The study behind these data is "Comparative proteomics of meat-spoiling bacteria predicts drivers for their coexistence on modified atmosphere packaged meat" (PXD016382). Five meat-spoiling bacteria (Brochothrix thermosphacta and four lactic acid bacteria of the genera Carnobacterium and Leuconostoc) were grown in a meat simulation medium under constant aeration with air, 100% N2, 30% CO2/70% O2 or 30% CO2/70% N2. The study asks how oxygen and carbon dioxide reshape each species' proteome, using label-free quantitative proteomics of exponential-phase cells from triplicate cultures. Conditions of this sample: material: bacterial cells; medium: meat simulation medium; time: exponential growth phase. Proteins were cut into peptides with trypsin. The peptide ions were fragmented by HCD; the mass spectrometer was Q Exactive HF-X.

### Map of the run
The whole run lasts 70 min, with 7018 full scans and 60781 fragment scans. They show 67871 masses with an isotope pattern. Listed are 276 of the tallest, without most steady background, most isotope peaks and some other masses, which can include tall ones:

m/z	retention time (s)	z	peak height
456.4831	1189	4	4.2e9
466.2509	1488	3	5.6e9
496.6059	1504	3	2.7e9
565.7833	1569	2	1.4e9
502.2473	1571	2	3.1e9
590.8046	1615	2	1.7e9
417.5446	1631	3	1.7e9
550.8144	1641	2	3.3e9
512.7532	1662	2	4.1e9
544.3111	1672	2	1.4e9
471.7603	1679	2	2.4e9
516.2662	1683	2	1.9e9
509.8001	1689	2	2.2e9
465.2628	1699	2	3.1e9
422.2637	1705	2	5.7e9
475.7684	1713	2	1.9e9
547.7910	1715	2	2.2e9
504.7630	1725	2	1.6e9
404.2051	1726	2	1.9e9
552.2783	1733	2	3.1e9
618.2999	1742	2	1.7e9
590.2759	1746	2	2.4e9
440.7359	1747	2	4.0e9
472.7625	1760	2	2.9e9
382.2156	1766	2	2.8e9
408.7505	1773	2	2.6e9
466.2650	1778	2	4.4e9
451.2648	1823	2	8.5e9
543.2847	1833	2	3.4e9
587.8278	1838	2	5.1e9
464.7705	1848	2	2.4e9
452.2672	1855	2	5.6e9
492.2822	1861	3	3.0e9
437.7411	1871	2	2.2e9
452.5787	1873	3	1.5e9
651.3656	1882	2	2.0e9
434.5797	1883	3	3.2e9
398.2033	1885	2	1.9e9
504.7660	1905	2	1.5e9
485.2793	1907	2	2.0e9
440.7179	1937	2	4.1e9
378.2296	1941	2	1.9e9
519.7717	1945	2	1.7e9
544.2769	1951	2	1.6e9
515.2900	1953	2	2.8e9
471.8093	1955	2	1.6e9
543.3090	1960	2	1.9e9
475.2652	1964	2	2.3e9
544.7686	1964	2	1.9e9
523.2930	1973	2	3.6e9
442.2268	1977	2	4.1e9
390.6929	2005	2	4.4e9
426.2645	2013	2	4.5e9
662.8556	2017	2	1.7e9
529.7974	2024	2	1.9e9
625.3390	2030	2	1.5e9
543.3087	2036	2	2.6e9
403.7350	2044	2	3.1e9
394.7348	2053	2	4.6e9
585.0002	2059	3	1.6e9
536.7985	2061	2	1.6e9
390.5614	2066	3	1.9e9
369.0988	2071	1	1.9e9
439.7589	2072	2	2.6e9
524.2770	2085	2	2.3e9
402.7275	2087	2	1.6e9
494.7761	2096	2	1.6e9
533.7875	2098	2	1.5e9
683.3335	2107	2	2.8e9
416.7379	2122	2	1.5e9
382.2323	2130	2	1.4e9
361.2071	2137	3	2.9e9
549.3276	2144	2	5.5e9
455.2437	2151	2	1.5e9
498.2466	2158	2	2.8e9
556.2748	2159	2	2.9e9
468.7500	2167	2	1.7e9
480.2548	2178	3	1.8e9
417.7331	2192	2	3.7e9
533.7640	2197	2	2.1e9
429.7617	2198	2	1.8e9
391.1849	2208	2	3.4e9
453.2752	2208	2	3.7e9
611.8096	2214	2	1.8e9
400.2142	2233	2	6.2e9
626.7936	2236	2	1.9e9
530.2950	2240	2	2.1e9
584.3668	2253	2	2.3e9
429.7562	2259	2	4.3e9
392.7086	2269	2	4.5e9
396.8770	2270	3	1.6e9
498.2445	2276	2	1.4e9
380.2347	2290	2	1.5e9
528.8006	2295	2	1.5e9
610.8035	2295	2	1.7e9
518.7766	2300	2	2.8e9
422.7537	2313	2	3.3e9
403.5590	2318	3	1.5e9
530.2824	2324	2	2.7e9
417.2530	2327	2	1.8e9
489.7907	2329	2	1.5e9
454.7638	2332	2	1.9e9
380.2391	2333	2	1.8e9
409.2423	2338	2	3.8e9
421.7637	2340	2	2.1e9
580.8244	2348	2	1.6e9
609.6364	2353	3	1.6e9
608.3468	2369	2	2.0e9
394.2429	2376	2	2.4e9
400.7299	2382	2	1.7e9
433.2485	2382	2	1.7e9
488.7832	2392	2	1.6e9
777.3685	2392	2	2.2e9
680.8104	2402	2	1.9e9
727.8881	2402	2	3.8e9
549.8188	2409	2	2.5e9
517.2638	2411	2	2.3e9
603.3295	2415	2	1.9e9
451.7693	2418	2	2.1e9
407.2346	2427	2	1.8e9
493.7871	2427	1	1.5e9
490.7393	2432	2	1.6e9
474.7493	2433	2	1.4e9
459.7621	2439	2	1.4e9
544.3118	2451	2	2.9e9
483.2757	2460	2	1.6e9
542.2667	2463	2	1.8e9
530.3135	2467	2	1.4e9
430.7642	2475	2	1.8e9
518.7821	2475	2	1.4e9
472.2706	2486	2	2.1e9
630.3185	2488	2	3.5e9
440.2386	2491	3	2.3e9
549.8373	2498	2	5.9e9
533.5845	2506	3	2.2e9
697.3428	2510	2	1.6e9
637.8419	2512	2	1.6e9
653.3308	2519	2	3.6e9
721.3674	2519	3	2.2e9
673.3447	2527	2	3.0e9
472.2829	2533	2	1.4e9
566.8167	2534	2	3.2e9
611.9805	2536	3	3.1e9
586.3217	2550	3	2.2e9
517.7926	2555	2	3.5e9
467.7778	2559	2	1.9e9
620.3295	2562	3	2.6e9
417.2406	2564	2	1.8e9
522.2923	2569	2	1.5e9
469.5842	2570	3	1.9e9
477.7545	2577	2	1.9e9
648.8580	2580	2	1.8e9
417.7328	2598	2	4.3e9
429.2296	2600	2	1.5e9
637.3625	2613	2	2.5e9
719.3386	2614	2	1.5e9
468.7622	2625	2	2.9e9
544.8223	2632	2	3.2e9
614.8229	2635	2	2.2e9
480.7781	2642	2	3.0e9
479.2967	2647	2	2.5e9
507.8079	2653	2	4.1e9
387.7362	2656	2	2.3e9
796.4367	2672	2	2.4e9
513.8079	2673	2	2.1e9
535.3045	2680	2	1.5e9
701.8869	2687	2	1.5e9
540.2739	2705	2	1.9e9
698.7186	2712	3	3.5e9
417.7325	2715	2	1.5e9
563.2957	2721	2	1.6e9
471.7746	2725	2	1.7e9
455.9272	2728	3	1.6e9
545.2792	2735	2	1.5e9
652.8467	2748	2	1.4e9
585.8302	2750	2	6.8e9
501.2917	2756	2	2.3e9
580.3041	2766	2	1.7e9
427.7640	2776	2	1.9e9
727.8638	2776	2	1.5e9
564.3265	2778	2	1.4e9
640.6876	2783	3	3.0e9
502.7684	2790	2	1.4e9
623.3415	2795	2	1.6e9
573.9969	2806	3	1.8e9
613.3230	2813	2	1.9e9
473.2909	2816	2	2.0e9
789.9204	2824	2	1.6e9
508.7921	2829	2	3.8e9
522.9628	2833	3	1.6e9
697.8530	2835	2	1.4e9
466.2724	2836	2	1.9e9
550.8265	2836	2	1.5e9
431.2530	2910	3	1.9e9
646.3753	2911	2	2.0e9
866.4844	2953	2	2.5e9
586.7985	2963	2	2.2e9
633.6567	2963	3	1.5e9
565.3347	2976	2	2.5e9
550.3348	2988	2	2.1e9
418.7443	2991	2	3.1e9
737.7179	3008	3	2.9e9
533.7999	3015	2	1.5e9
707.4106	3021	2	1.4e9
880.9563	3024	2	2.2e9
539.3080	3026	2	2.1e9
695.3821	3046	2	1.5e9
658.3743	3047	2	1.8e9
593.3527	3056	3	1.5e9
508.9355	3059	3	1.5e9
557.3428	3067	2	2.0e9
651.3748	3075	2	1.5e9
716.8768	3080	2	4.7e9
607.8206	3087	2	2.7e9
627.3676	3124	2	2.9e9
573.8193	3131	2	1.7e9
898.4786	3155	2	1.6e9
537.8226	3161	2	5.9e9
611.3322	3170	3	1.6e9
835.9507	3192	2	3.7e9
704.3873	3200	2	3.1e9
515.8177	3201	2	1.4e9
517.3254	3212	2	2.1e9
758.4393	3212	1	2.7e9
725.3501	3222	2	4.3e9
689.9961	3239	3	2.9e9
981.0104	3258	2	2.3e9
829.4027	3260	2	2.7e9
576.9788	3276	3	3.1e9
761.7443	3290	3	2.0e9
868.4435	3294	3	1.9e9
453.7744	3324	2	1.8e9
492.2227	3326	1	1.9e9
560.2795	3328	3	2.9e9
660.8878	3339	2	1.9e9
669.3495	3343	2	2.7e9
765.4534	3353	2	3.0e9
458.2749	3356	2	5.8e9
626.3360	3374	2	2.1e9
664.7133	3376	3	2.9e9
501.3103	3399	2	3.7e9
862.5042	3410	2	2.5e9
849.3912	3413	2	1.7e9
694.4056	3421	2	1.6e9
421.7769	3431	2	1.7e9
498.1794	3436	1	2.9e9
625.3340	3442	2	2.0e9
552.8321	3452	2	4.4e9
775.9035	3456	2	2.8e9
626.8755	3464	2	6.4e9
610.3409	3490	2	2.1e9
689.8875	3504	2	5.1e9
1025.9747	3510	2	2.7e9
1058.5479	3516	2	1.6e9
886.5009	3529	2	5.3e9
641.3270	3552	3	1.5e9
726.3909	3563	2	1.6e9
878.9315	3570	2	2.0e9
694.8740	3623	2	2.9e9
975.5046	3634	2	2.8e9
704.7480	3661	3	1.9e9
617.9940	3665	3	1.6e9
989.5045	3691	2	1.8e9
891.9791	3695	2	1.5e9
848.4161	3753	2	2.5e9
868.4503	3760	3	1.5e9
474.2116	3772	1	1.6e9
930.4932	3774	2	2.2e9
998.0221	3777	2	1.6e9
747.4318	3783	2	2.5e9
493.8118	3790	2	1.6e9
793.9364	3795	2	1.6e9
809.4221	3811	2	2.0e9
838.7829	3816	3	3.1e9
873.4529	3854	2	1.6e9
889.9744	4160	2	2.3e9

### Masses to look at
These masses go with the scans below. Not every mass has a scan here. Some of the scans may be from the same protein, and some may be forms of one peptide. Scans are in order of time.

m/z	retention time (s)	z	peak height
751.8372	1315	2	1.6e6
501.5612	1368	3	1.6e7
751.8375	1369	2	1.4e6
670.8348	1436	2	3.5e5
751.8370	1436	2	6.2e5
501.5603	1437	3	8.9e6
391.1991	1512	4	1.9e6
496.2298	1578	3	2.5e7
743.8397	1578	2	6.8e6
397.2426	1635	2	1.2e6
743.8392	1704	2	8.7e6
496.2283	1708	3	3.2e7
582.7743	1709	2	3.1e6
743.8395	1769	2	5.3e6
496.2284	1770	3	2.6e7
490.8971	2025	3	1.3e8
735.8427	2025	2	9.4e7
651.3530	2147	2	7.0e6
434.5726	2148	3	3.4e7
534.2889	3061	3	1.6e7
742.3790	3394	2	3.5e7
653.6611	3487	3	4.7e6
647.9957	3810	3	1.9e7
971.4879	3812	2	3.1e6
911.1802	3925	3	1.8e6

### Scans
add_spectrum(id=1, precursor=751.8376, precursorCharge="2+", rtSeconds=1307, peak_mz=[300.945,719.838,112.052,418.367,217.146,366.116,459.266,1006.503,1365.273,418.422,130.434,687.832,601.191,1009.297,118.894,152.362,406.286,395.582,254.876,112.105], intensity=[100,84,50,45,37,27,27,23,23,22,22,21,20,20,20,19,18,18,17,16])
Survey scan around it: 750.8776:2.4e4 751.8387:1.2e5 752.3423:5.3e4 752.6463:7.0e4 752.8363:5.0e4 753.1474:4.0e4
Potential peptides:
1) SMM[+15.9949]MSM[+15.9949]GQKPSQK (prob. 0.40)
2) SM[+15.9949]MMSM[+15.9949]GQKPSQK (prob. 0.15)
3) other (prob. 0.45)
Protein: UPF0154 protein KIJ07_06530 (KIJ07_06530, A0ABS7V558), if the peptide is right
Ions assigned for the leading candidate:
366.116  b3+
1006.503  y9+

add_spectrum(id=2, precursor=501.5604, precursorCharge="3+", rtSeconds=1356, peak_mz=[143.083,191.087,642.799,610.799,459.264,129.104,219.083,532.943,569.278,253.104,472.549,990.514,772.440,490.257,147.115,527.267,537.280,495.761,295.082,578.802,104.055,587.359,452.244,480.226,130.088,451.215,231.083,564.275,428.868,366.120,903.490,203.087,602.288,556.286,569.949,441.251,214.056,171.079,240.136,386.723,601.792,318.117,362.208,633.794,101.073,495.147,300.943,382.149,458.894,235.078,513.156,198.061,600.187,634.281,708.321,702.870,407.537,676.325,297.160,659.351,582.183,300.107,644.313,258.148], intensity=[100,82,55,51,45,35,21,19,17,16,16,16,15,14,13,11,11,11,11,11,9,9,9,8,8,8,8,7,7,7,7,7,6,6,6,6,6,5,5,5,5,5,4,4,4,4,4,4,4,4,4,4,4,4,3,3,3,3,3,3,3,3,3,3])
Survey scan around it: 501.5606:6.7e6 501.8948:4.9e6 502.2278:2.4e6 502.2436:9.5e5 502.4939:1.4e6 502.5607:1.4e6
Potential peptides:
1) SMM[+15.9949]M[+15.9949]SMGQKPSQK (prob. 0.99)
Protein: UPF0154 protein KIJ07_06530 (KIJ07_06530, A0ABS7V558)
Ions assigned:
101.073  Q immonium
104.055  M immonium
129.104  y1-H2O+
130.088  y1-NH3+
147.115  y1+
191.087  a2+
219.083  b2+
235.078  int(M[+15.9949]S)
258.148  y2-NH3+
295.082  int(M[+15.9949]M[+15.9949])
362.208  y3+
366.120  b3+
386.723  y7++
428.868  y11+++
441.251  y4-H2O+
452.244  y8++
459.264  y4+
472.549  y12+++
480.226  precursor-CH4SO+++
495.147  b4-H2O+
495.761  y9++
513.156  b4+
537.280  y10-CH4SO++
569.278  y10++
582.183  b5-H2O+
587.359  y5+
600.187  b5+
610.799  y11-CH4SO++
633.794  y11-H2O++
634.281  y11-NH3++
642.799  y11++
708.321  y12++
772.440  y7+
903.490  y8+
990.514  y9+

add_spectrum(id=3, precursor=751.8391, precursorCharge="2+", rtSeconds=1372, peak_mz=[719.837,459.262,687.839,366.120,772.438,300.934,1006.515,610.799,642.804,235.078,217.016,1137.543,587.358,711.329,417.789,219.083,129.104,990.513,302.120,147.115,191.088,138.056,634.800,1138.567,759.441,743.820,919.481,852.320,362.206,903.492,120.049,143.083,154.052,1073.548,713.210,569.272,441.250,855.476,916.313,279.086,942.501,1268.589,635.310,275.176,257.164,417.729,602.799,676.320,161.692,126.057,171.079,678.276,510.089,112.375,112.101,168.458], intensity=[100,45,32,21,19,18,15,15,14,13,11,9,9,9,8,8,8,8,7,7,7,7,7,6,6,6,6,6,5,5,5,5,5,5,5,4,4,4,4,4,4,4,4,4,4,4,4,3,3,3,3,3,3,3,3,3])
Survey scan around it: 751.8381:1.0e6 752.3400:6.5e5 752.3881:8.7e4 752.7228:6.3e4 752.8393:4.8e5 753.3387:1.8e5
The same neutral mass as scan 2, at another charge and at about the same time. A modification may sit on another residue here, which would move the fragments between the two sites. The peaks in common include scan 2's b3+, y1+, y3+, y4+, y5+, y7+ and y10++.
Potential peptides:
1) SM[+15.9949]MMSM[+15.9949]GQKPSQK (prob. 0.75)
2) SM[+15.9949]MM[+15.9949]SMGQKPSQK (prob. 0.20)
Protein: UPF0154 protein KIJ07_06530 (KIJ07_06530, A0ABS7V558)
Ions assigned for the leading candidate:
129.104  y1-H2O+
147.115  y1+
171.079  b2-CH4SO+
235.078  b2+
257.164  y2-H2O+
275.176  y2+
302.120  b3-CH4SO+
362.206  y3+
366.120  b3+
441.250  y4-H2O+
459.262  y4+
569.272  y10++
587.358  y5+
602.799  y11-CH4SO++
634.800  y11++
713.210  b6-H2O+
719.837  precursor-CH4SO++
772.438  y7+
852.320  b8-CH4SO+
855.476  y8-CH4SO+
916.313  b8+
919.481  y8+
1006.515  y9+
1073.548  y10-CH4SO+
1137.543  y10+
1268.589  y11+

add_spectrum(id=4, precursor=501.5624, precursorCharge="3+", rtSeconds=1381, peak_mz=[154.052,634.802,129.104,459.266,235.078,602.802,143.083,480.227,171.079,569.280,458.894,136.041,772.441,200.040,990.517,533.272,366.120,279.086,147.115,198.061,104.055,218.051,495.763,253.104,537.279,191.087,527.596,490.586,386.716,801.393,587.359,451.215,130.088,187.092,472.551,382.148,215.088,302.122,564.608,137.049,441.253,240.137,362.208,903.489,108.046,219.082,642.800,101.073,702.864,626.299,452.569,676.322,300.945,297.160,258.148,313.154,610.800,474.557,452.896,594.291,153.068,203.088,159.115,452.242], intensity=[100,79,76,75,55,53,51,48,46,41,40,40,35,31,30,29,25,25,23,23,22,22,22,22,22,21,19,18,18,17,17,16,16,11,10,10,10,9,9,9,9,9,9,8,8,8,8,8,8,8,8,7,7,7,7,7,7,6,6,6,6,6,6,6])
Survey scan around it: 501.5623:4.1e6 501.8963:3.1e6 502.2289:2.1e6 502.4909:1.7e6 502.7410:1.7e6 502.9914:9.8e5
Same precursor as scan 2 and at about the same time. A modification may sit on another residue here, which would move the fragments between the two sites. Recurring here: scan 2's y5+, y7+, y8+, y8++, y9+, y9++, y10++ and y12+++.
Potential peptides:
1) SM[+15.9949]MM[+15.9949]SMGQKPSQK (prob. 0.98)
Protein: UPF0154 protein KIJ07_06530 (KIJ07_06530, A0ABS7V558)
Ions assigned:
101.073  Q immonium
104.055  M immonium
129.104  y1-H2O+
130.088  y1-NH3+
147.115  y1+
171.079  b2-CH4SO+
235.078  b2+
258.148  y2-NH3+
302.122  b3-CH4SO+
313.154  int(PSQ)
362.208  y3+
366.120  b3+
441.253  y4-H2O+
452.242  y8++
459.266  y4+
472.551  y12+++
480.227  precursor-CH4SO+++
495.763  y9++
537.279  y10-CH4SO++
569.280  y10++
587.359  y5+
602.802  y11-CH4SO++
634.802  y11++
772.441  y7+
903.489  y8+
990.517  y9+

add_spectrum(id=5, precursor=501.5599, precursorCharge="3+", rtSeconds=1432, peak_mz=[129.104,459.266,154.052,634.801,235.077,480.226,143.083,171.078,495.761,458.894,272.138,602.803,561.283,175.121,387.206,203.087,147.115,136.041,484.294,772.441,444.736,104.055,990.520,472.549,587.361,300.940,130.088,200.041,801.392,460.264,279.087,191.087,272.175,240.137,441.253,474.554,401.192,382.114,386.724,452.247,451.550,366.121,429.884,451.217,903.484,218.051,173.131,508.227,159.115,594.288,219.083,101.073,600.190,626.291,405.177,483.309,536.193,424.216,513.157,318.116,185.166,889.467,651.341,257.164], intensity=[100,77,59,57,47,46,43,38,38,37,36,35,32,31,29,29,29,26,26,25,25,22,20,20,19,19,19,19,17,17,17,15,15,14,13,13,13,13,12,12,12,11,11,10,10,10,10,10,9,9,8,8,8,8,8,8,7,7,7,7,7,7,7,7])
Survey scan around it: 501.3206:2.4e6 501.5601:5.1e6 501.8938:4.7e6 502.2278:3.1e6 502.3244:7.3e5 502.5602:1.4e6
The same precursor as scan 2. A modification may sit on another residue here, which would move the fragments between the two sites. The peaks in common include scan 2's y5+, y7+, y7++, y8+, y8++, y9+, y9++ and y12+++.
Potential peptides:
1) SM[+15.9949]M[+15.9949]MSMGQKPSQK (prob. 0.95)
Protein: UPF0154 protein KIJ07_06530 (KIJ07_06530, A0ABS7V558)
Ions assigned:
101.073  Q immonium
104.055  M immonium
129.104  y1-H2O+
130.088  y1-NH3+
147.115  y1+
171.078  b2-CH4SO+
235.077  b2+
257.164  y2-H2O+
318.116  b3-CH4SO+
366.121  int(M[+15.9949]MS)
382.114  b3+
386.724  y7++
441.253  y4-H2O+
452.247  y8++
459.266  y4+
472.549  y12+++
480.226  precursor-CH4SO+++
495.761  y9++
513.157  b4+
536.193  b5-CH4SO+
561.283  y10++
587.361  y5+
600.190  b5+
602.803  y11-CH4SO++
626.291  y11-NH3++
634.801  y11++
772.441  y7+
903.484  y8+
990.520  y9+

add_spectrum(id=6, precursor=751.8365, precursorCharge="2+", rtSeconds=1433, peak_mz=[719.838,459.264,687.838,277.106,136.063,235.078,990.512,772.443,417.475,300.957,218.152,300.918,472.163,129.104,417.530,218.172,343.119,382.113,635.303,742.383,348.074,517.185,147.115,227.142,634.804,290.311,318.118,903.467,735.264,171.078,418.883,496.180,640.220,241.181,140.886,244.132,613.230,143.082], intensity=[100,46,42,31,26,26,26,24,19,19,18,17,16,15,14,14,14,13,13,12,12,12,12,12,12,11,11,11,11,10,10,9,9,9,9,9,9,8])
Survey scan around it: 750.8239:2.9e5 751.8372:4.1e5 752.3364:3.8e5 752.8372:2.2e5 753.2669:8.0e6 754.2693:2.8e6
The same neutral mass as scan 5, in a different charge state and at about the same time. The peaks in common include that scan's b2+, b3+, y1+, y4+, y7+, y8+, y9+ and y11++.
Potential peptides:
1) SM[+15.9949]M[+15.9949]MSMGQKPSQK (prob. 0.80)
2) SM[+15.9949]MM[+15.9949]SMGQKPSQK (prob. 0.15)
Protein: UPF0154 protein KIJ07_06530 (KIJ07_06530, A0ABS7V558)
Ions assigned for the leading candidate:
129.104  y1-H2O+
147.115  y1+
171.078  b2-CH4SO+
235.078  b2+
318.118  b3-CH4SO+
382.113  b3+
459.264  y4+
634.804  y11++
635.303  y11++ isotope
719.838  precursor-CH4SO++
772.443  y7+
903.467  y8+
990.512  y9+

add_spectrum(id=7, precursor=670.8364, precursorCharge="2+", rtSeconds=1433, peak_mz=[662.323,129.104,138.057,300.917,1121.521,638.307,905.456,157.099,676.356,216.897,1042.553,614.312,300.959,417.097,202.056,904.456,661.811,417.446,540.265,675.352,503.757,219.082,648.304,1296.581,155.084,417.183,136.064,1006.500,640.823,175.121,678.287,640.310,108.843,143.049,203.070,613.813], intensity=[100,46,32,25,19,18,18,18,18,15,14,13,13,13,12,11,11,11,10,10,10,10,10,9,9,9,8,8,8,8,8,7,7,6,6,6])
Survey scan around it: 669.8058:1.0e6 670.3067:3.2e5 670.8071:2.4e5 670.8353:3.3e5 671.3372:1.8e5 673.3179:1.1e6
Potential peptides: not identified

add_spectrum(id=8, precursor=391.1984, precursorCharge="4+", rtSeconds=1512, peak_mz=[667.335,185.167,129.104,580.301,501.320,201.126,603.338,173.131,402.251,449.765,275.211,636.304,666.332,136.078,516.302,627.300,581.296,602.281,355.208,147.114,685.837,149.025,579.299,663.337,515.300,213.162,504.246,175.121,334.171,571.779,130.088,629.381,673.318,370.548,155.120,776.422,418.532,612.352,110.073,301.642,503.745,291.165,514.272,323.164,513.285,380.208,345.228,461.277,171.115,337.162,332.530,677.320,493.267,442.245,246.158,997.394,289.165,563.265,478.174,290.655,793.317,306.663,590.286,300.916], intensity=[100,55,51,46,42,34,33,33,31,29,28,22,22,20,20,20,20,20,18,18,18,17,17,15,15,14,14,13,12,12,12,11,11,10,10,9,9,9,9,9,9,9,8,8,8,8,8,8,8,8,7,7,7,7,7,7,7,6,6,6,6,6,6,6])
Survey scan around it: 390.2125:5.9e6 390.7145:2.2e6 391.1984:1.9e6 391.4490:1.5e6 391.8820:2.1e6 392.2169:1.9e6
Potential peptides: unknown

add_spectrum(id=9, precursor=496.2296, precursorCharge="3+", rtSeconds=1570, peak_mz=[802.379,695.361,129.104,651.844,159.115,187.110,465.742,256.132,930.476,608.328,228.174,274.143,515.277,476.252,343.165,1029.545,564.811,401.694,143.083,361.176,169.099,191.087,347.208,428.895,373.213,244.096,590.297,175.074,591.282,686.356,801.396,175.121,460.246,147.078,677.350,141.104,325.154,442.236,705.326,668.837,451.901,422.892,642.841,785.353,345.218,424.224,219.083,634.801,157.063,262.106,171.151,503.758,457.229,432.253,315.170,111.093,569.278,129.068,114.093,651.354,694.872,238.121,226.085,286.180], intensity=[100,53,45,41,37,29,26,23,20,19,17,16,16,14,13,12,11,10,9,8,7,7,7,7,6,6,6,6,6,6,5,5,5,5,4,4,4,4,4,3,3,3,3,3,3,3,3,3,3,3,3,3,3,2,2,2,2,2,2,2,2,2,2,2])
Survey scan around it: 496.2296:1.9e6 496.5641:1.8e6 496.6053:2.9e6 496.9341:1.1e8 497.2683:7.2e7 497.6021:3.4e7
Relative to scan 2, this peptide measures about 15.99 Da lighter. The peaks in common include that scan's b2+ and y10++. Moved by the same mass, divided by the ion's charge: that scan's y11++ to 634.801.
Potential peptides:
1) SMMMSM[+15.9949]GQKPSQK (prob. 0.90)
Protein: UPF0154 protein KIJ07_06530 (KIJ07_06530, A0ABS7V558)
Ions assigned:
129.104  y1-H2O+
191.087  a2+
219.083  b2+
442.236  y4-NH3+
460.246  y8++
503.758  y9++
569.278  y10++
634.801  y11++
Further peaks fit a co-eluting peptide: VSSSVVKPNNEATR, charge 3, m/z 496.61; its peaks: y1+ 175.121, b2+ 187.110, b3+ 274.143, y3+ 347.208, b4+ 361.176, y4+ 476.252, y5+ 590.297, y7+ 801.396

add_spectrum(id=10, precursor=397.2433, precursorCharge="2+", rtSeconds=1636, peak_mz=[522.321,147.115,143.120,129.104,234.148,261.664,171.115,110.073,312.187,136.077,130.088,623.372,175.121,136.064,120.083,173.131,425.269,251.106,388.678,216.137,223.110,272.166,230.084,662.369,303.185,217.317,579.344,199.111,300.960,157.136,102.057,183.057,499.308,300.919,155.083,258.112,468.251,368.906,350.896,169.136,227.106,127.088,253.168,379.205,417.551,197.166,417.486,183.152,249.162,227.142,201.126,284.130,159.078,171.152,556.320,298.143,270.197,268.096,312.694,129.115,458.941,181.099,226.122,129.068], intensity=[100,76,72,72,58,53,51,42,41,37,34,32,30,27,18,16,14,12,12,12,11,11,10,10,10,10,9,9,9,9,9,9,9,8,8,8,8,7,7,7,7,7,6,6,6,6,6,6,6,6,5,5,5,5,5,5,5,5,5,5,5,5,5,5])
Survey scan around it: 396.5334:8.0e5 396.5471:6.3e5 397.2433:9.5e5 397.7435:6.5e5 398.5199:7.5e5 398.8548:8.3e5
Potential peptides: none found

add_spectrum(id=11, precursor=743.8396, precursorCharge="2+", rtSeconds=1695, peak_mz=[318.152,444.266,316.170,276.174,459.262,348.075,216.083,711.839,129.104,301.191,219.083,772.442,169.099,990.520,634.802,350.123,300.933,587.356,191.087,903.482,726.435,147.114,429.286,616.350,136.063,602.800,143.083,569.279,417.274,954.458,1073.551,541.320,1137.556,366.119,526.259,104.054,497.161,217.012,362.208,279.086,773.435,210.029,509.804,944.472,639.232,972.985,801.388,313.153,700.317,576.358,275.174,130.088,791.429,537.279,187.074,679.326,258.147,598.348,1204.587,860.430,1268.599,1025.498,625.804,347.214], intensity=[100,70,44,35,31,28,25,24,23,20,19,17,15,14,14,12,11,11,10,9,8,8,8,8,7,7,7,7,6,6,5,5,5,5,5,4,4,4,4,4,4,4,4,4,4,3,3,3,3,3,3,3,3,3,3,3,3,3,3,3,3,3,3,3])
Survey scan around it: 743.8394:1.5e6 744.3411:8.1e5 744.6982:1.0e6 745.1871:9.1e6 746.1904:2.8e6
Same neutral mass as scan 9, at another charge, but 2 min later. A modification may sit on another residue here, which would move the fragments between the two sites. Shared peaks include that scan's b2+, y10++ and y11++.
Potential peptides:
1) SMMM[+15.9949]SMGQKPSQK (prob. 0.99)
Protein: UPF0154 protein KIJ07_06530 (KIJ07_06530, A0ABS7V558)
Ions assigned:
104.054  M immonium
129.104  y1-H2O+
130.088  y1-NH3+
147.114  y1+
191.087  a2+
219.083  b2+
258.147  y2-NH3+
275.174  y2+
313.153  int(PSQ)
350.123  b3+
362.208  y3+
366.119  int(MM[+15.9949]S)
459.262  y4+
497.161  b4+
537.279  y10-CH4SO++
569.279  y10++
587.356  y5+
602.800  y11-CH4SO++
625.804  y11-H2O++
634.802  y11++
700.317  y12++
711.839  precursor-CH4SO++
772.442  y7+
903.482  y8+
990.520  y9+
1073.551  y10-CH4SO+
1137.556  y10+
1204.587  y11-CH4SO+
1268.599  y11+

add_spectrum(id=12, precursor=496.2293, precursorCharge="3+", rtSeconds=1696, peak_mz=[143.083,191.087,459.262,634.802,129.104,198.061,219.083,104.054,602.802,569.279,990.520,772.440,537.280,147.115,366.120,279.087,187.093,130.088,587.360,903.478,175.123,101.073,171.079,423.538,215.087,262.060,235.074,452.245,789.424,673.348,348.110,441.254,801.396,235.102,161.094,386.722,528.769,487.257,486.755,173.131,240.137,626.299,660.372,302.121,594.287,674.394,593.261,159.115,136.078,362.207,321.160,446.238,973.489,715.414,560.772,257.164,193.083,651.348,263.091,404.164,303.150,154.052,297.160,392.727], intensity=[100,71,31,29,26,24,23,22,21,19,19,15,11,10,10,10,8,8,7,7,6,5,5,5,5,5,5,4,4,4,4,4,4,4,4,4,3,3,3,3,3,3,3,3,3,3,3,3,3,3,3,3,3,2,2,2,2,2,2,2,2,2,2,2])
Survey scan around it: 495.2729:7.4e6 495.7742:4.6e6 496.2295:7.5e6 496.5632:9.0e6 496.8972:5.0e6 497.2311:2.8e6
Same neutral mass as scan 11, at another charge and at about the same time. A modification may sit on another residue here, which would move the fragments between the two sites. Shared peaks include that scan's y1+, y3+, y4+, y5+, y7+, y8+, y9+ and y11++.
Potential peptides:
1) SMM[+15.9949]MSMGQKPSQK (prob. 0.75)
2) SMMM[+15.9949]SMGQKPSQK (prob. 0.25)
Protein: UPF0154 protein KIJ07_06530 (KIJ07_06530, A0ABS7V558)
Ions assigned for the leading candidate:
101.073  Q immonium
104.054  M immonium
129.104  y1-H2O+
130.088  y1-NH3+
147.115  y1+
191.087  a2+
219.083  b2+
257.164  y2-H2O+
279.087  int(MM[+15.9949])
302.121  b3-CH4SO+
348.110  b3-H2O+
362.207  y3+
366.120  b3+
386.722  y7++
404.164  int(SMGQ)
423.538  y11+++
441.254  y4-H2O+
452.245  y8++
459.262  y4+
486.755  y9-H2O++
487.257  y9-H2O++ isotope
587.360  y5+
602.802  y11-CH4SO++
634.802  y11++
715.414  y6+
772.440  y7+
903.478  y8+
973.489  y9-NH3+
990.520  y9+

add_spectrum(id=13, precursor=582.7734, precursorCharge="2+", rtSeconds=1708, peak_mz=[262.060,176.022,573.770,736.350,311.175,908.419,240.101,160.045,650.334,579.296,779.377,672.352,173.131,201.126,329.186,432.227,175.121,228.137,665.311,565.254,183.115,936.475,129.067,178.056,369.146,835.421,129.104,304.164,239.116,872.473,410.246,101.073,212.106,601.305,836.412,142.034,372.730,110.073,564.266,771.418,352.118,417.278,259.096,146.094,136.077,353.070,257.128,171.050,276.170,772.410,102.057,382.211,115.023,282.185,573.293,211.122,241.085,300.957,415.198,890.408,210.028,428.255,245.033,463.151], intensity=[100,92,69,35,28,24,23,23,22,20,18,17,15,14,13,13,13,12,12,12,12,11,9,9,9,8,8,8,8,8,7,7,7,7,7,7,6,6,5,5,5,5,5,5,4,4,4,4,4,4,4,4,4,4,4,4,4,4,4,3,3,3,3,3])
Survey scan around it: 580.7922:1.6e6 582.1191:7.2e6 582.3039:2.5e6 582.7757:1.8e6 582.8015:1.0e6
Potential peptides:
1) QQEEAFQER (prob. 0.99)
Protein: Ribonuclease HII (rnhB, A0AB35FZZ3)
Ions assigned:
101.073  a1+
102.057  E immonium
175.121  y1+
239.116  b2-H2O+
240.101  b2-NH3+
257.128  b2+
304.164  y2+
369.146  b3-NH3+
415.198  y3-NH3+
432.227  y3+
573.770  precursor-H2O++
579.296  y4+
650.334  y5+
779.377  y6+
890.408  y7-H2O+
908.419  y7+
Further peaks fit a co-eluting peptide: GAVTVATNM[+15.9949]AGR, charge 2, m/z 582.30; its peaks: b2+ 129.067, b3+ 228.137, b4+ 329.186, b5+ 428.255, y5+ 564.266, y6+ 665.311, y7+ 736.350, y8+ 835.421, y9+ 936.475

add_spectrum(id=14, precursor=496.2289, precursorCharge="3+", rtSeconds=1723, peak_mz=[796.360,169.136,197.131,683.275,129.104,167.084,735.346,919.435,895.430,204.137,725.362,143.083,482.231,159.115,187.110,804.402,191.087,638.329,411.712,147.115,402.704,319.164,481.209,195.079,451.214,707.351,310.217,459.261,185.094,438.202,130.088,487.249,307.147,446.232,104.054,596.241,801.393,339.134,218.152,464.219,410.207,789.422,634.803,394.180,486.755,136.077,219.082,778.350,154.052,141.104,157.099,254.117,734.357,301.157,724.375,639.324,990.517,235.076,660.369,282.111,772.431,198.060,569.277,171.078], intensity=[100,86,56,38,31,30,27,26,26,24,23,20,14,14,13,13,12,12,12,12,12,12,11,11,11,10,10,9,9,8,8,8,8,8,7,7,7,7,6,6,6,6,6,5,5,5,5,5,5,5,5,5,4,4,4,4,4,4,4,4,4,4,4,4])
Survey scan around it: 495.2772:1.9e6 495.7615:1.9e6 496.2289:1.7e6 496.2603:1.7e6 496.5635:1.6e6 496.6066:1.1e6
Same neutral mass as scan 11, in a different charge state and at about the same time. Shared peaks include scan 11's b2+, y1+, y4+, y7+, y9+, y10++ and y11++.
Potential peptides:
1) SMMM[+15.9949]SMGQKPSQK (prob. 0.75)
2) SMM[+15.9949]MSMGQKPSQK (prob. 0.10)
3) SMMMSM[+15.9949]GQKPSQK (prob. 0.05)
Protein: UPF0154 protein KIJ07_06530 (KIJ07_06530, A0ABS7V558)
Ions assigned for the leading candidate:
104.054  M immonium
129.104  y1-H2O+
130.088  y1-NH3+
147.115  y1+
191.087  a2+
219.082  b2+
459.261  y4+
486.755  y9-H2O++
487.249  y9-NH3++
569.277  y10++
634.803  y11++
772.431  y7+
990.517  y9+

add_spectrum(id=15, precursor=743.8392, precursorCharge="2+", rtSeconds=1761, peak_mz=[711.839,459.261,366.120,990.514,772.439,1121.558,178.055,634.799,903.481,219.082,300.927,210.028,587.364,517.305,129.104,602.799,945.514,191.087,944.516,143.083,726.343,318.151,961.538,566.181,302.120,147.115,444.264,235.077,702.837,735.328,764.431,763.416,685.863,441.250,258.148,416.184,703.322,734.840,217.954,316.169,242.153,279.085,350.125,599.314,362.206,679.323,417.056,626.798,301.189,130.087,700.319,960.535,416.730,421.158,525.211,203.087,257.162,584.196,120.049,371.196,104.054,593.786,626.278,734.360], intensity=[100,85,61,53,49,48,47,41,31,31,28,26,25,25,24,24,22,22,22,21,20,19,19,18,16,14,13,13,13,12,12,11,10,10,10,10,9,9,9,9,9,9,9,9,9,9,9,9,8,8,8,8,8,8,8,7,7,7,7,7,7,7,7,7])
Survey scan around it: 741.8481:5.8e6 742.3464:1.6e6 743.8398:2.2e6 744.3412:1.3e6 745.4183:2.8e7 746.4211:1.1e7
Same precursor as scan 11. A modification may sit on another residue here, which would move the fragments between the two sites. Recurring here: that scan's y3+, y4+, y5+, y7+, y8+, y9+, y11++ and y12++.
Potential peptides:
1) SMM[+15.9949]MSMGQKPSQK (prob. 0.90)
2) SM[+15.9949]MMSMGQKPSQK (prob. 0.05)
Protein: UPF0154 protein KIJ07_06530 (KIJ07_06530, A0ABS7V558)
Ions assigned for the leading candidate:
104.054  M immonium
129.104  y1-H2O+
130.087  y1-NH3+
147.115  y1+
191.087  a2+
219.082  b2+
257.162  y2-H2O+
258.148  y2-NH3+
279.085  int(MM[+15.9949])
302.120  b3-CH4SO+
350.125  int(MSM)
362.206  y3+
366.120  b3+
441.250  y4-H2O+
459.261  y4+
566.181  b5-H2O+
584.196  b5+
587.364  y5+
602.799  y11-CH4SO++
634.799  y11++
700.319  y12++
711.839  precursor-CH4SO++
734.840  precursor-H2O++
735.328  precursor-NH3++
772.439  y7+
903.481  y8+
990.514  y9+
1121.558  y10+

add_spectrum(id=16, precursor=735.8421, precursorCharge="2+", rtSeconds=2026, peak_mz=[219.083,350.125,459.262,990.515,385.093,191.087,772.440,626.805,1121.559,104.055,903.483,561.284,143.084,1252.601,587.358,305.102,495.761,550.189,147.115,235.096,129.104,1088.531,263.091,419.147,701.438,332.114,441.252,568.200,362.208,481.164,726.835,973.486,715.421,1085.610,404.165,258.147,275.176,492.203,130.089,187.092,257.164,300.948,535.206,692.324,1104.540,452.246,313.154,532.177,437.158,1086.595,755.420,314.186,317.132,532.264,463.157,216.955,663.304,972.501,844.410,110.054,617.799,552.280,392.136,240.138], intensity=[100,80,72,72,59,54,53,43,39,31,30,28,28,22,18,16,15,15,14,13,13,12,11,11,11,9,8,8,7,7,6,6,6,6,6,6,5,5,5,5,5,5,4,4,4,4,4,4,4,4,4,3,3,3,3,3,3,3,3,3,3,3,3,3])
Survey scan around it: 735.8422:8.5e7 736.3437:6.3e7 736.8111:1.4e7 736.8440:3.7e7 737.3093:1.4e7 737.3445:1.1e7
Compared with scan 15, this peptide measures about 15.99 Da lighter. Shared peaks include scan 15's y1+, y3+, y4+, y5+, y7+, y8+, y9+ and y10+. Moved by the same mass, divided by the ion's charge: scan 15's b3+ to 350.125, b5+ to 568.200, y11++ to 626.805, y12++ to 692.324.
Potential peptides:
1) SMMMSMGQKPSQK (prob. 0.99)
Protein: UPF0154 protein KIJ07_06530 (KIJ07_06530, A0ABS7V558)
Ions assigned:
104.055  M immonium
129.104  y1-H2O+
130.089  y1-NH3+
147.115  y1+
191.087  a2+
219.083  b2+
235.096  int(MM-CO)
257.164  y2-H2O+
258.147  y2-NH3+
263.091  int(MM)
275.176  y2+
313.154  int(PSQ)
314.186  int(GQK)
317.132  int(MGQ)
332.114  b3-H2O+
350.125  b3+
362.208  y3+
404.165  int(SMGQ)
441.252  y4-H2O+
452.246  y8++
459.262  y4+
463.157  b4-H2O+
481.164  b4+
495.761  y9++
550.189  b5-H2O+
552.280  y10-H2O++
561.284  y10++
568.200  b5+
587.358  y5+
617.799  y11-H2O++
626.805  y11++
692.324  y12++
715.421  y6+
726.835  precursor-H2O++
755.420  y7-NH3+
772.440  y7+
903.483  y8+
972.501  y9-H2O+
973.486  y9-NH3+
990.515  y9+
1104.540  y10-NH3+
1121.559  y10+
1252.601  y11+

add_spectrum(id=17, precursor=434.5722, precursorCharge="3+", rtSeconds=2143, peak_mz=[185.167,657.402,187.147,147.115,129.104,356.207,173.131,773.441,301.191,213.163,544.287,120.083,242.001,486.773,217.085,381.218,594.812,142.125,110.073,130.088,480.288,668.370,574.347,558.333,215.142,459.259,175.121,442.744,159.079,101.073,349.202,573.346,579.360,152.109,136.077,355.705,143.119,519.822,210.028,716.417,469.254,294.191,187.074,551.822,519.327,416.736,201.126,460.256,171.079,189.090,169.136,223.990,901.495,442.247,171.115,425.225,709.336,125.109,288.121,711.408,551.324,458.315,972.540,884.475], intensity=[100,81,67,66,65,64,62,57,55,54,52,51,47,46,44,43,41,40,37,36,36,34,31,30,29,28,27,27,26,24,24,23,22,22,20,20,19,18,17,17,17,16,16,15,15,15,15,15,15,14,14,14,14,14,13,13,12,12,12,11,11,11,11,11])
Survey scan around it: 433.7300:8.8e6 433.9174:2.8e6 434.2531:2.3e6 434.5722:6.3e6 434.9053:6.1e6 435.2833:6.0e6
Potential peptides:
1) LTDAQGHVVSFK (prob. 0.99)
Protein: ATP-dependent Clp protease ATP-binding subunit (KII88_03160, A0AB35FY37)
Ions assigned:
101.073  Q immonium
110.073  H immonium
120.083  F immonium
129.104  y1-H2O+
130.088  y1-NH3+
147.115  y1+
187.147  a2+
215.142  b2+
288.121  int(TDA)
381.218  y3+
442.247  y8-H2O++
442.744  y8-NH3++
480.288  y4+
486.773  y9++
544.287  y10++
579.360  y5+
594.812  y11++
716.417  y6+
773.441  y7+
884.475  y8-NH3+
901.495  y8+
972.540  y9+
Further peaks fit a co-eluting peptide: VIVVSAPGK, charge 2, m/z 435.28; its peaks: b2+ 213.163, y3+ 301.191, y5+ 459.259, y6+ 558.333, y7+ 657.402

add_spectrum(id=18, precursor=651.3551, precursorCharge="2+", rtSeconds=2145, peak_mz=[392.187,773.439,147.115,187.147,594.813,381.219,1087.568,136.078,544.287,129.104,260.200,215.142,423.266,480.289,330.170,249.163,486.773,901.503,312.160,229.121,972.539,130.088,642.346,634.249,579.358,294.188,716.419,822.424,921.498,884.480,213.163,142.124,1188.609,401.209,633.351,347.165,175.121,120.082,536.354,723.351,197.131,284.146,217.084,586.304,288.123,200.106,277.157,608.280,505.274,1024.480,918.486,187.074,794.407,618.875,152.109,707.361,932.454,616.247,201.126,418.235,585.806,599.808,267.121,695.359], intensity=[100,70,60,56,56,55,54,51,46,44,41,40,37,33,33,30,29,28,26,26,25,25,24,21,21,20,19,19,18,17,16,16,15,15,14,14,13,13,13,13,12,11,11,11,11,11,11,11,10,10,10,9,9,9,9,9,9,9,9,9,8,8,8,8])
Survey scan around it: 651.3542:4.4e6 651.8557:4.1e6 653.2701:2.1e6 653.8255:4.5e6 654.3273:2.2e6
The same neutral mass as scan 17, in a different charge state and at about the same time. The peaks in common include that scan's y5+, y6+, y7+, y8+, y9+, y9++, y10++ and y11++.
Potential peptides:
1) LTDAQGHVVSFK (prob. 0.99)
Protein: ATP-dependent Clp protease ATP-binding subunit (KII88_03160, A0AB35FY37)
Ions assigned:
120.082  F immonium
129.104  y1-H2O+
130.088  y1-NH3+
147.115  y1+
187.074  int(DA)
187.147  a2+
197.131  b2-H2O+
200.106  int(AQ)
215.142  b2+
217.084  int(TD)
277.157  y2-NH3+
288.123  int(TDA)
294.188  y2+
312.160  b3-H2O+
330.170  b3+
381.219  y3+
401.209  b4+
480.289  y4+
486.773  y9++
544.287  y10++
579.358  y5+
585.806  y11-H2O++
586.304  y11-NH3++
594.813  y11++
642.346  precursor-H2O++
695.359  a7+
716.419  y6+
723.351  b7+
773.439  y7+
822.424  b8+
884.480  y8-NH3+
901.503  y8+
921.498  b9+
972.539  y9+
1087.568  y10+
1188.609  y11+

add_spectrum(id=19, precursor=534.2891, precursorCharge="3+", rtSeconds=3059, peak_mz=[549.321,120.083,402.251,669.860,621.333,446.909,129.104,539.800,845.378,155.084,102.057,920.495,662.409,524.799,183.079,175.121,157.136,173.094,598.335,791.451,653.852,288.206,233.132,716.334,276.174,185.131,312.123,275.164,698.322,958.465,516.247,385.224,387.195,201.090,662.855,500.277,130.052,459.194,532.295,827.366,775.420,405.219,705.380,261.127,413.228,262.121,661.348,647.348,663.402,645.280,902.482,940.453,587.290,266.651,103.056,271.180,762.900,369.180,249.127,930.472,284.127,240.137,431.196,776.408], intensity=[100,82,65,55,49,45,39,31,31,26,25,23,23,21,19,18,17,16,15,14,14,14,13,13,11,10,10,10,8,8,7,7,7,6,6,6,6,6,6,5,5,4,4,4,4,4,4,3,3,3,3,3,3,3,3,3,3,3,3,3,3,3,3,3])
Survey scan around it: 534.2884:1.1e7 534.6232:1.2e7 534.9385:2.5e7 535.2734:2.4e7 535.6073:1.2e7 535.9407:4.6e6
Potential peptides:
1) LENYFRPEFLNR via the M+3 peak (prob. 0.75)
2) LENYFRPEFNLR via the M+3 peak (prob. 0.10)
3) EKEYKEELFNLR via the M+3 peak (prob. 0.10)
Protein: ATP-dependent Clp protease ATP-binding subunit (KII88_03160, A0AB35FY37), if the peptide is right
Ions assigned for the leading candidate:
102.057  E immonium
120.083  F immonium
175.121  y1+
266.651  y4-NH3++
275.164  y4++
385.224  y3-NH3+
402.251  y3+
532.295  y4-NH3+
539.800  y8++
549.321  y4+
621.333  y9++
775.420  y6+

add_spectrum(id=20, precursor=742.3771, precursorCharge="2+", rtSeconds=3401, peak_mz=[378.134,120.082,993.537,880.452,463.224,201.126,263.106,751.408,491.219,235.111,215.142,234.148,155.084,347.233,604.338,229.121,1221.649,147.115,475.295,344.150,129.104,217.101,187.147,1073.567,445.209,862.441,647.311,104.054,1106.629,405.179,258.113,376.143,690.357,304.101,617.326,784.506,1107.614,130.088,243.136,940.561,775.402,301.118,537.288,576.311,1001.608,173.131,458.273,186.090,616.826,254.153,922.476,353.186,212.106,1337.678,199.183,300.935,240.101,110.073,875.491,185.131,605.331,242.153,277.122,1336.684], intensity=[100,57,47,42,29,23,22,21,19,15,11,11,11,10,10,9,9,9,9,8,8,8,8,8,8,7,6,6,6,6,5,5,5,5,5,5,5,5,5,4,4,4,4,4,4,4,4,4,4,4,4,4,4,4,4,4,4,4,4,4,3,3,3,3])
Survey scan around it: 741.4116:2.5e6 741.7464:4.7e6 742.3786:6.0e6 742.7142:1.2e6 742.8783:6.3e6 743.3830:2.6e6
Potential peptides:
1) FDDIIEFEQLSK (prob. 0.99)
Protein: ATP-dependent Clp protease ATP-binding subunit (KII88_03160, A0AB35FY37)
Ions assigned:
120.082  F immonium
129.104  y1-H2O+
130.088  y1-NH3+
147.115  y1+
173.131  int(LS-CO)
201.126  int(LS)
215.142  int(IE-CO)
229.121  int(DI)
234.148  y2+
235.111  a2+
240.101  int(EQ-H2O)
242.153  int(QL)
243.136  int(IE)
258.113  int(EQ)
263.106  b2+
277.122  int(EF)
344.150  int(DDI)
347.233  y3+
378.134  b3+
405.179  int(FEQ)
463.224  a4+
475.295  y4+
491.219  b4+
604.338  y5+
751.408  y6+
862.441  y7-H2O+
880.452  y7+
993.537  y8+
1106.629  y9+
1221.649  y10+
1336.684  y11+
1337.678  y11+ isotope

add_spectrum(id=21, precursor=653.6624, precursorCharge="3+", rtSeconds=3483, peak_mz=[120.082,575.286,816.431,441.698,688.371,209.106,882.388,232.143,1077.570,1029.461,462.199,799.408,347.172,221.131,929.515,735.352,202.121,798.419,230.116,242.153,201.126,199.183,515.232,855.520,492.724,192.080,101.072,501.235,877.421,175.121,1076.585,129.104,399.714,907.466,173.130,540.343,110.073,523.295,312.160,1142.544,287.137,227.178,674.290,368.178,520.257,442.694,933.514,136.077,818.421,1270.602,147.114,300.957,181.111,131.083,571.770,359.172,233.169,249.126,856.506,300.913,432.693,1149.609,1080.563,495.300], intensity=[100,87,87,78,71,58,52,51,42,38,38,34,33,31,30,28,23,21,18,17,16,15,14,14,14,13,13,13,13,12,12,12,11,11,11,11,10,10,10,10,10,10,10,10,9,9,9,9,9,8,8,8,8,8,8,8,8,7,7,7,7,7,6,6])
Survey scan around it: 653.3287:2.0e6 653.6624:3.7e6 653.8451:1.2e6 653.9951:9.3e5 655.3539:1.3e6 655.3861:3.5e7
Potential peptides:
1) AHPDVTNM[+15.9949]FLQILDDGR via the M+1 peak (prob. 0.99)
Protein: ATP-dependent Clp protease ATP-binding subunit (KII88_03160, A0AB35FY37)
Ions assigned:
101.072  Q immonium
110.073  H immonium
120.082  F immonium
173.130  int(VT-CO)
175.121  y1+
181.111  a2+
199.183  int(IL-CO)
201.126  int(VT)
209.106  b2+
227.178  int(IL)
232.143  y2+
242.153  int(LQ)
312.160  int(PDV)
347.172  y3+
359.172  b7-H2O++
368.178  b7++
399.714  y7-H2O++
432.693  b8-H2O++
441.698  b8++
462.199  y4+
515.232  b9++
520.257  b5+
571.770  b10++
575.286  y5+
674.290  int(PDVTNM[+15.9949])
688.371  y6+
735.352  b7+
798.419  y7-H2O+
799.408  y7-NH3+
816.431  y7+
882.388  b8+
929.515  y8+
1029.461  b9+
1076.585  y9+
1142.544  b10+
1270.602  b11+

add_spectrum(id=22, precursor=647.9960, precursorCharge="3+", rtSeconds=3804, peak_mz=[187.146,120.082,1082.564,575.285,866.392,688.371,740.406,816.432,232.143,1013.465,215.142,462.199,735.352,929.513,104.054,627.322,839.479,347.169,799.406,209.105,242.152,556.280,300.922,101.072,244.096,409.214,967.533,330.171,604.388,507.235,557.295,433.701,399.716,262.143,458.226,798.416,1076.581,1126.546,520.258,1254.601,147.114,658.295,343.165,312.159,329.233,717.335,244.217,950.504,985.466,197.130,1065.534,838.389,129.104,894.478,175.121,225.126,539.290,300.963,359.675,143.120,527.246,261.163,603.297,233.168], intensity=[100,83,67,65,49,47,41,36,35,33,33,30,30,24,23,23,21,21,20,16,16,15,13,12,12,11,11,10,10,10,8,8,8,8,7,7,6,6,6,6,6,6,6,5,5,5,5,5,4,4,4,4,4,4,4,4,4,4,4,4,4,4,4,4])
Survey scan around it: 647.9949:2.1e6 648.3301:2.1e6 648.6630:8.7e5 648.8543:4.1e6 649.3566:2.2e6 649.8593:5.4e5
Potential peptides:
1) AHPDVTNMFLQILDDGR (prob. 0.99)
Protein: ATP-dependent Clp protease ATP-binding subunit (KII88_03160, A0AB35FY37)
Ions assigned:
101.072  Q immonium
104.054  M immonium
120.082  F immonium
175.121  y1+
209.105  b2+
232.143  y2+
233.168  int(FL-CO)
242.152  int(LQ)
261.163  int(FL)
312.159  int(PDV)
347.169  y3+
399.716  y7-H2O++
433.701  b8++
462.199  y4+
507.235  b9++
520.258  b5+
575.285  y5+
603.297  b6-H2O+
658.295  int(PDVTNM)
688.371  y6+
717.335  b7-H2O+
735.352  b7+
798.416  y7-H2O+
799.406  y7-NH3+
816.432  y7+
866.392  b8+
929.513  y8+
985.466  a9+
1013.465  b9+
1076.581  y9+
1126.546  b10+
1254.601  b11+
Further peaks fit a co-eluting peptide: TLDQVIAFFDK, charge 2, m/z 648.85; its peaks: y1+ 147.114, b2+ 215.142, y2+ 262.143, b3+ 330.171, y3+ 409.214, b4+ 458.226, y4+ 556.280, y5+ 627.322, y6+ 740.406, y7+ 839.479, y8+ 967.533, y9+ 1082.564

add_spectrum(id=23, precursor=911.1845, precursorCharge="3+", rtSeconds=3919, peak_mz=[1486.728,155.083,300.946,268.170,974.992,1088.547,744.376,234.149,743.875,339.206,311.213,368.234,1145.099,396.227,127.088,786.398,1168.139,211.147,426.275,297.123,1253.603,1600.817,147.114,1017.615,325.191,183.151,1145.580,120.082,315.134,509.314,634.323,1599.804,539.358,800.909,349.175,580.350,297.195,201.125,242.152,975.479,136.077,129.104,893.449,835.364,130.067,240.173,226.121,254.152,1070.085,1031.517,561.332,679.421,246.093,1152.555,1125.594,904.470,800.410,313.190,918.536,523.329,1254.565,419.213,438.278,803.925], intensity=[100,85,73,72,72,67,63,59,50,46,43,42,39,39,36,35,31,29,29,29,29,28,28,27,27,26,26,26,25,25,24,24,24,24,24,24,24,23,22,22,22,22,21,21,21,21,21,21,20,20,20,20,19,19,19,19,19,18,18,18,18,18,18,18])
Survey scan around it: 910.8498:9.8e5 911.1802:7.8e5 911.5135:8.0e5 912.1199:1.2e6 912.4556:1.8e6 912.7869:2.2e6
Potential peptides:
1) GPLAGPVIAAAVILPSDFHNIDVIDSK via the M+2 peak (prob. 0.90)
Protein: Ribonuclease HII (rnhB, A0AB35FZZ3)
Ions assigned:
120.082  F immonium
127.088  a2+
129.104  y1-H2O+
147.114  y1+
155.083  b2+
226.121  int(AGP)
234.149  y2+
240.173  a3+
242.152  int(LAG)
254.152  int(GPV)
268.170  b3+
311.213  a4+
313.190  int(AAAV)
325.191  int(AGPV)
339.206  b4+
349.175  y3+
368.234  a5+
396.227  b5+
523.329  int(PVIAAA)
561.332  y5+
743.875  y13++
744.376  y13++ isotope
800.410  y14++
800.909  y14++ isotope
918.536  b11+
1017.615  b12+
1486.728  y13+
1599.804  y14+
1600.817  y14+ isotope

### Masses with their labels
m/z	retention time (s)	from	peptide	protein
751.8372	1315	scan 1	SMM[+15.9949]MSM[+15.9949]GQKPSQK (only a guess)	UPF0154 protein KIJ07_06530 (A0ABS7V558), if the peptide is right
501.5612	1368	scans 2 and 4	SMM[+15.9949]M[+15.9949]SMGQKPSQK	UPF0154 protein KIJ07_06530 (A0ABS7V558)
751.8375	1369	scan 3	SM[+15.9949]MMSM[+15.9949]GQKPSQK (site uncertain)	UPF0154 protein KIJ07_06530 (A0ABS7V558)
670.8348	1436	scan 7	unassigned	-
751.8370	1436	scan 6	SM[+15.9949]M[+15.9949]MSMGQKPSQK (site uncertain)	UPF0154 protein KIJ07_06530 (A0ABS7V558)
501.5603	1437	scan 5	SM[+15.9949]M[+15.9949]MSMGQKPSQK	UPF0154 protein KIJ07_06530 (A0ABS7V558)
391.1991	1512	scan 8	unassigned	-
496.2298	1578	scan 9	SMMMSM[+15.9949]GQKPSQK	UPF0154 protein KIJ07_06530 (A0ABS7V558)
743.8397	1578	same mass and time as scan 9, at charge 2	SMMMSM[+15.9949]GQKPSQK	UPF0154 protein KIJ07_06530 (A0ABS7V558)
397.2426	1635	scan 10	unassigned	-
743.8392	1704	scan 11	SMMM[+15.9949]SMGQKPSQK	UPF0154 protein KIJ07_06530 (A0ABS7V558)
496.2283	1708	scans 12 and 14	SMM[+15.9949]MSMGQKPSQK (site uncertain)	UPF0154 protein KIJ07_06530 (A0ABS7V558)
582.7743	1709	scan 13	QQEEAFQER	rnhB
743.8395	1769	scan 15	SMM[+15.9949]MSMGQKPSQK (site uncertain)	UPF0154 protein KIJ07_06530 (A0ABS7V558)
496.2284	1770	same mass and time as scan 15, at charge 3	SMM[+15.9949]MSMGQKPSQK (site uncertain)	UPF0154 protein KIJ07_06530 (A0ABS7V558)
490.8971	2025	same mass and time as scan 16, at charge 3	SMMMSMGQKPSQK	UPF0154 protein KIJ07_06530 (A0ABS7V558)
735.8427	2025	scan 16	SMMMSMGQKPSQK	UPF0154 protein KIJ07_06530 (A0ABS7V558)
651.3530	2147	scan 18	LTDAQGHVVSFK	ATP-dependent Clp protease ATP-binding subunit (A0AB35FY37)
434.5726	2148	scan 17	LTDAQGHVVSFK	ATP-dependent Clp protease ATP-binding subunit (A0AB35FY37)
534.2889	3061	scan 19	LENYFRPEFLNR via the M+3 peak (uncertain)	ATP-dependent Clp protease ATP-binding subunit (A0AB35FY37), if the peptide is right
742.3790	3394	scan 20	FDDIIEFEQLSK	ATP-dependent Clp protease ATP-binding subunit (A0AB35FY37)
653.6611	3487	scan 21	AHPDVTNM[+15.9949]FLQILDDGR via the M+1 peak	ATP-dependent Clp protease ATP-binding subunit (A0AB35FY37)
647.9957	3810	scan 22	AHPDVTNMFLQILDDGR	ATP-dependent Clp protease ATP-binding subunit (A0AB35FY37)
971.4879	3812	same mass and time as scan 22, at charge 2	AHPDVTNMFLQILDDGR	ATP-dependent Clp protease ATP-binding subunit (A0AB35FY37)
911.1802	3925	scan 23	GPLAGPVIAAAVILPSDFHNIDVIDSK via the M+2 peak	rnhB

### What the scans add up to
- Scans 13 and 23: 2 peptides of Ribonuclease HII (rnhB, A0AB35FZZ3). These scans cover residues 50-58 and 82-108 of its 254 residues.
- Scans 17, 18, 20, 21 and 22: 3 peptides of ATP-dependent Clp protease ATP-binding subunit (KII88_03160, A0AB35FY37). These scans cover residues 506-534 and 581-592 of its 687 residues. Scan 19 may belong here too.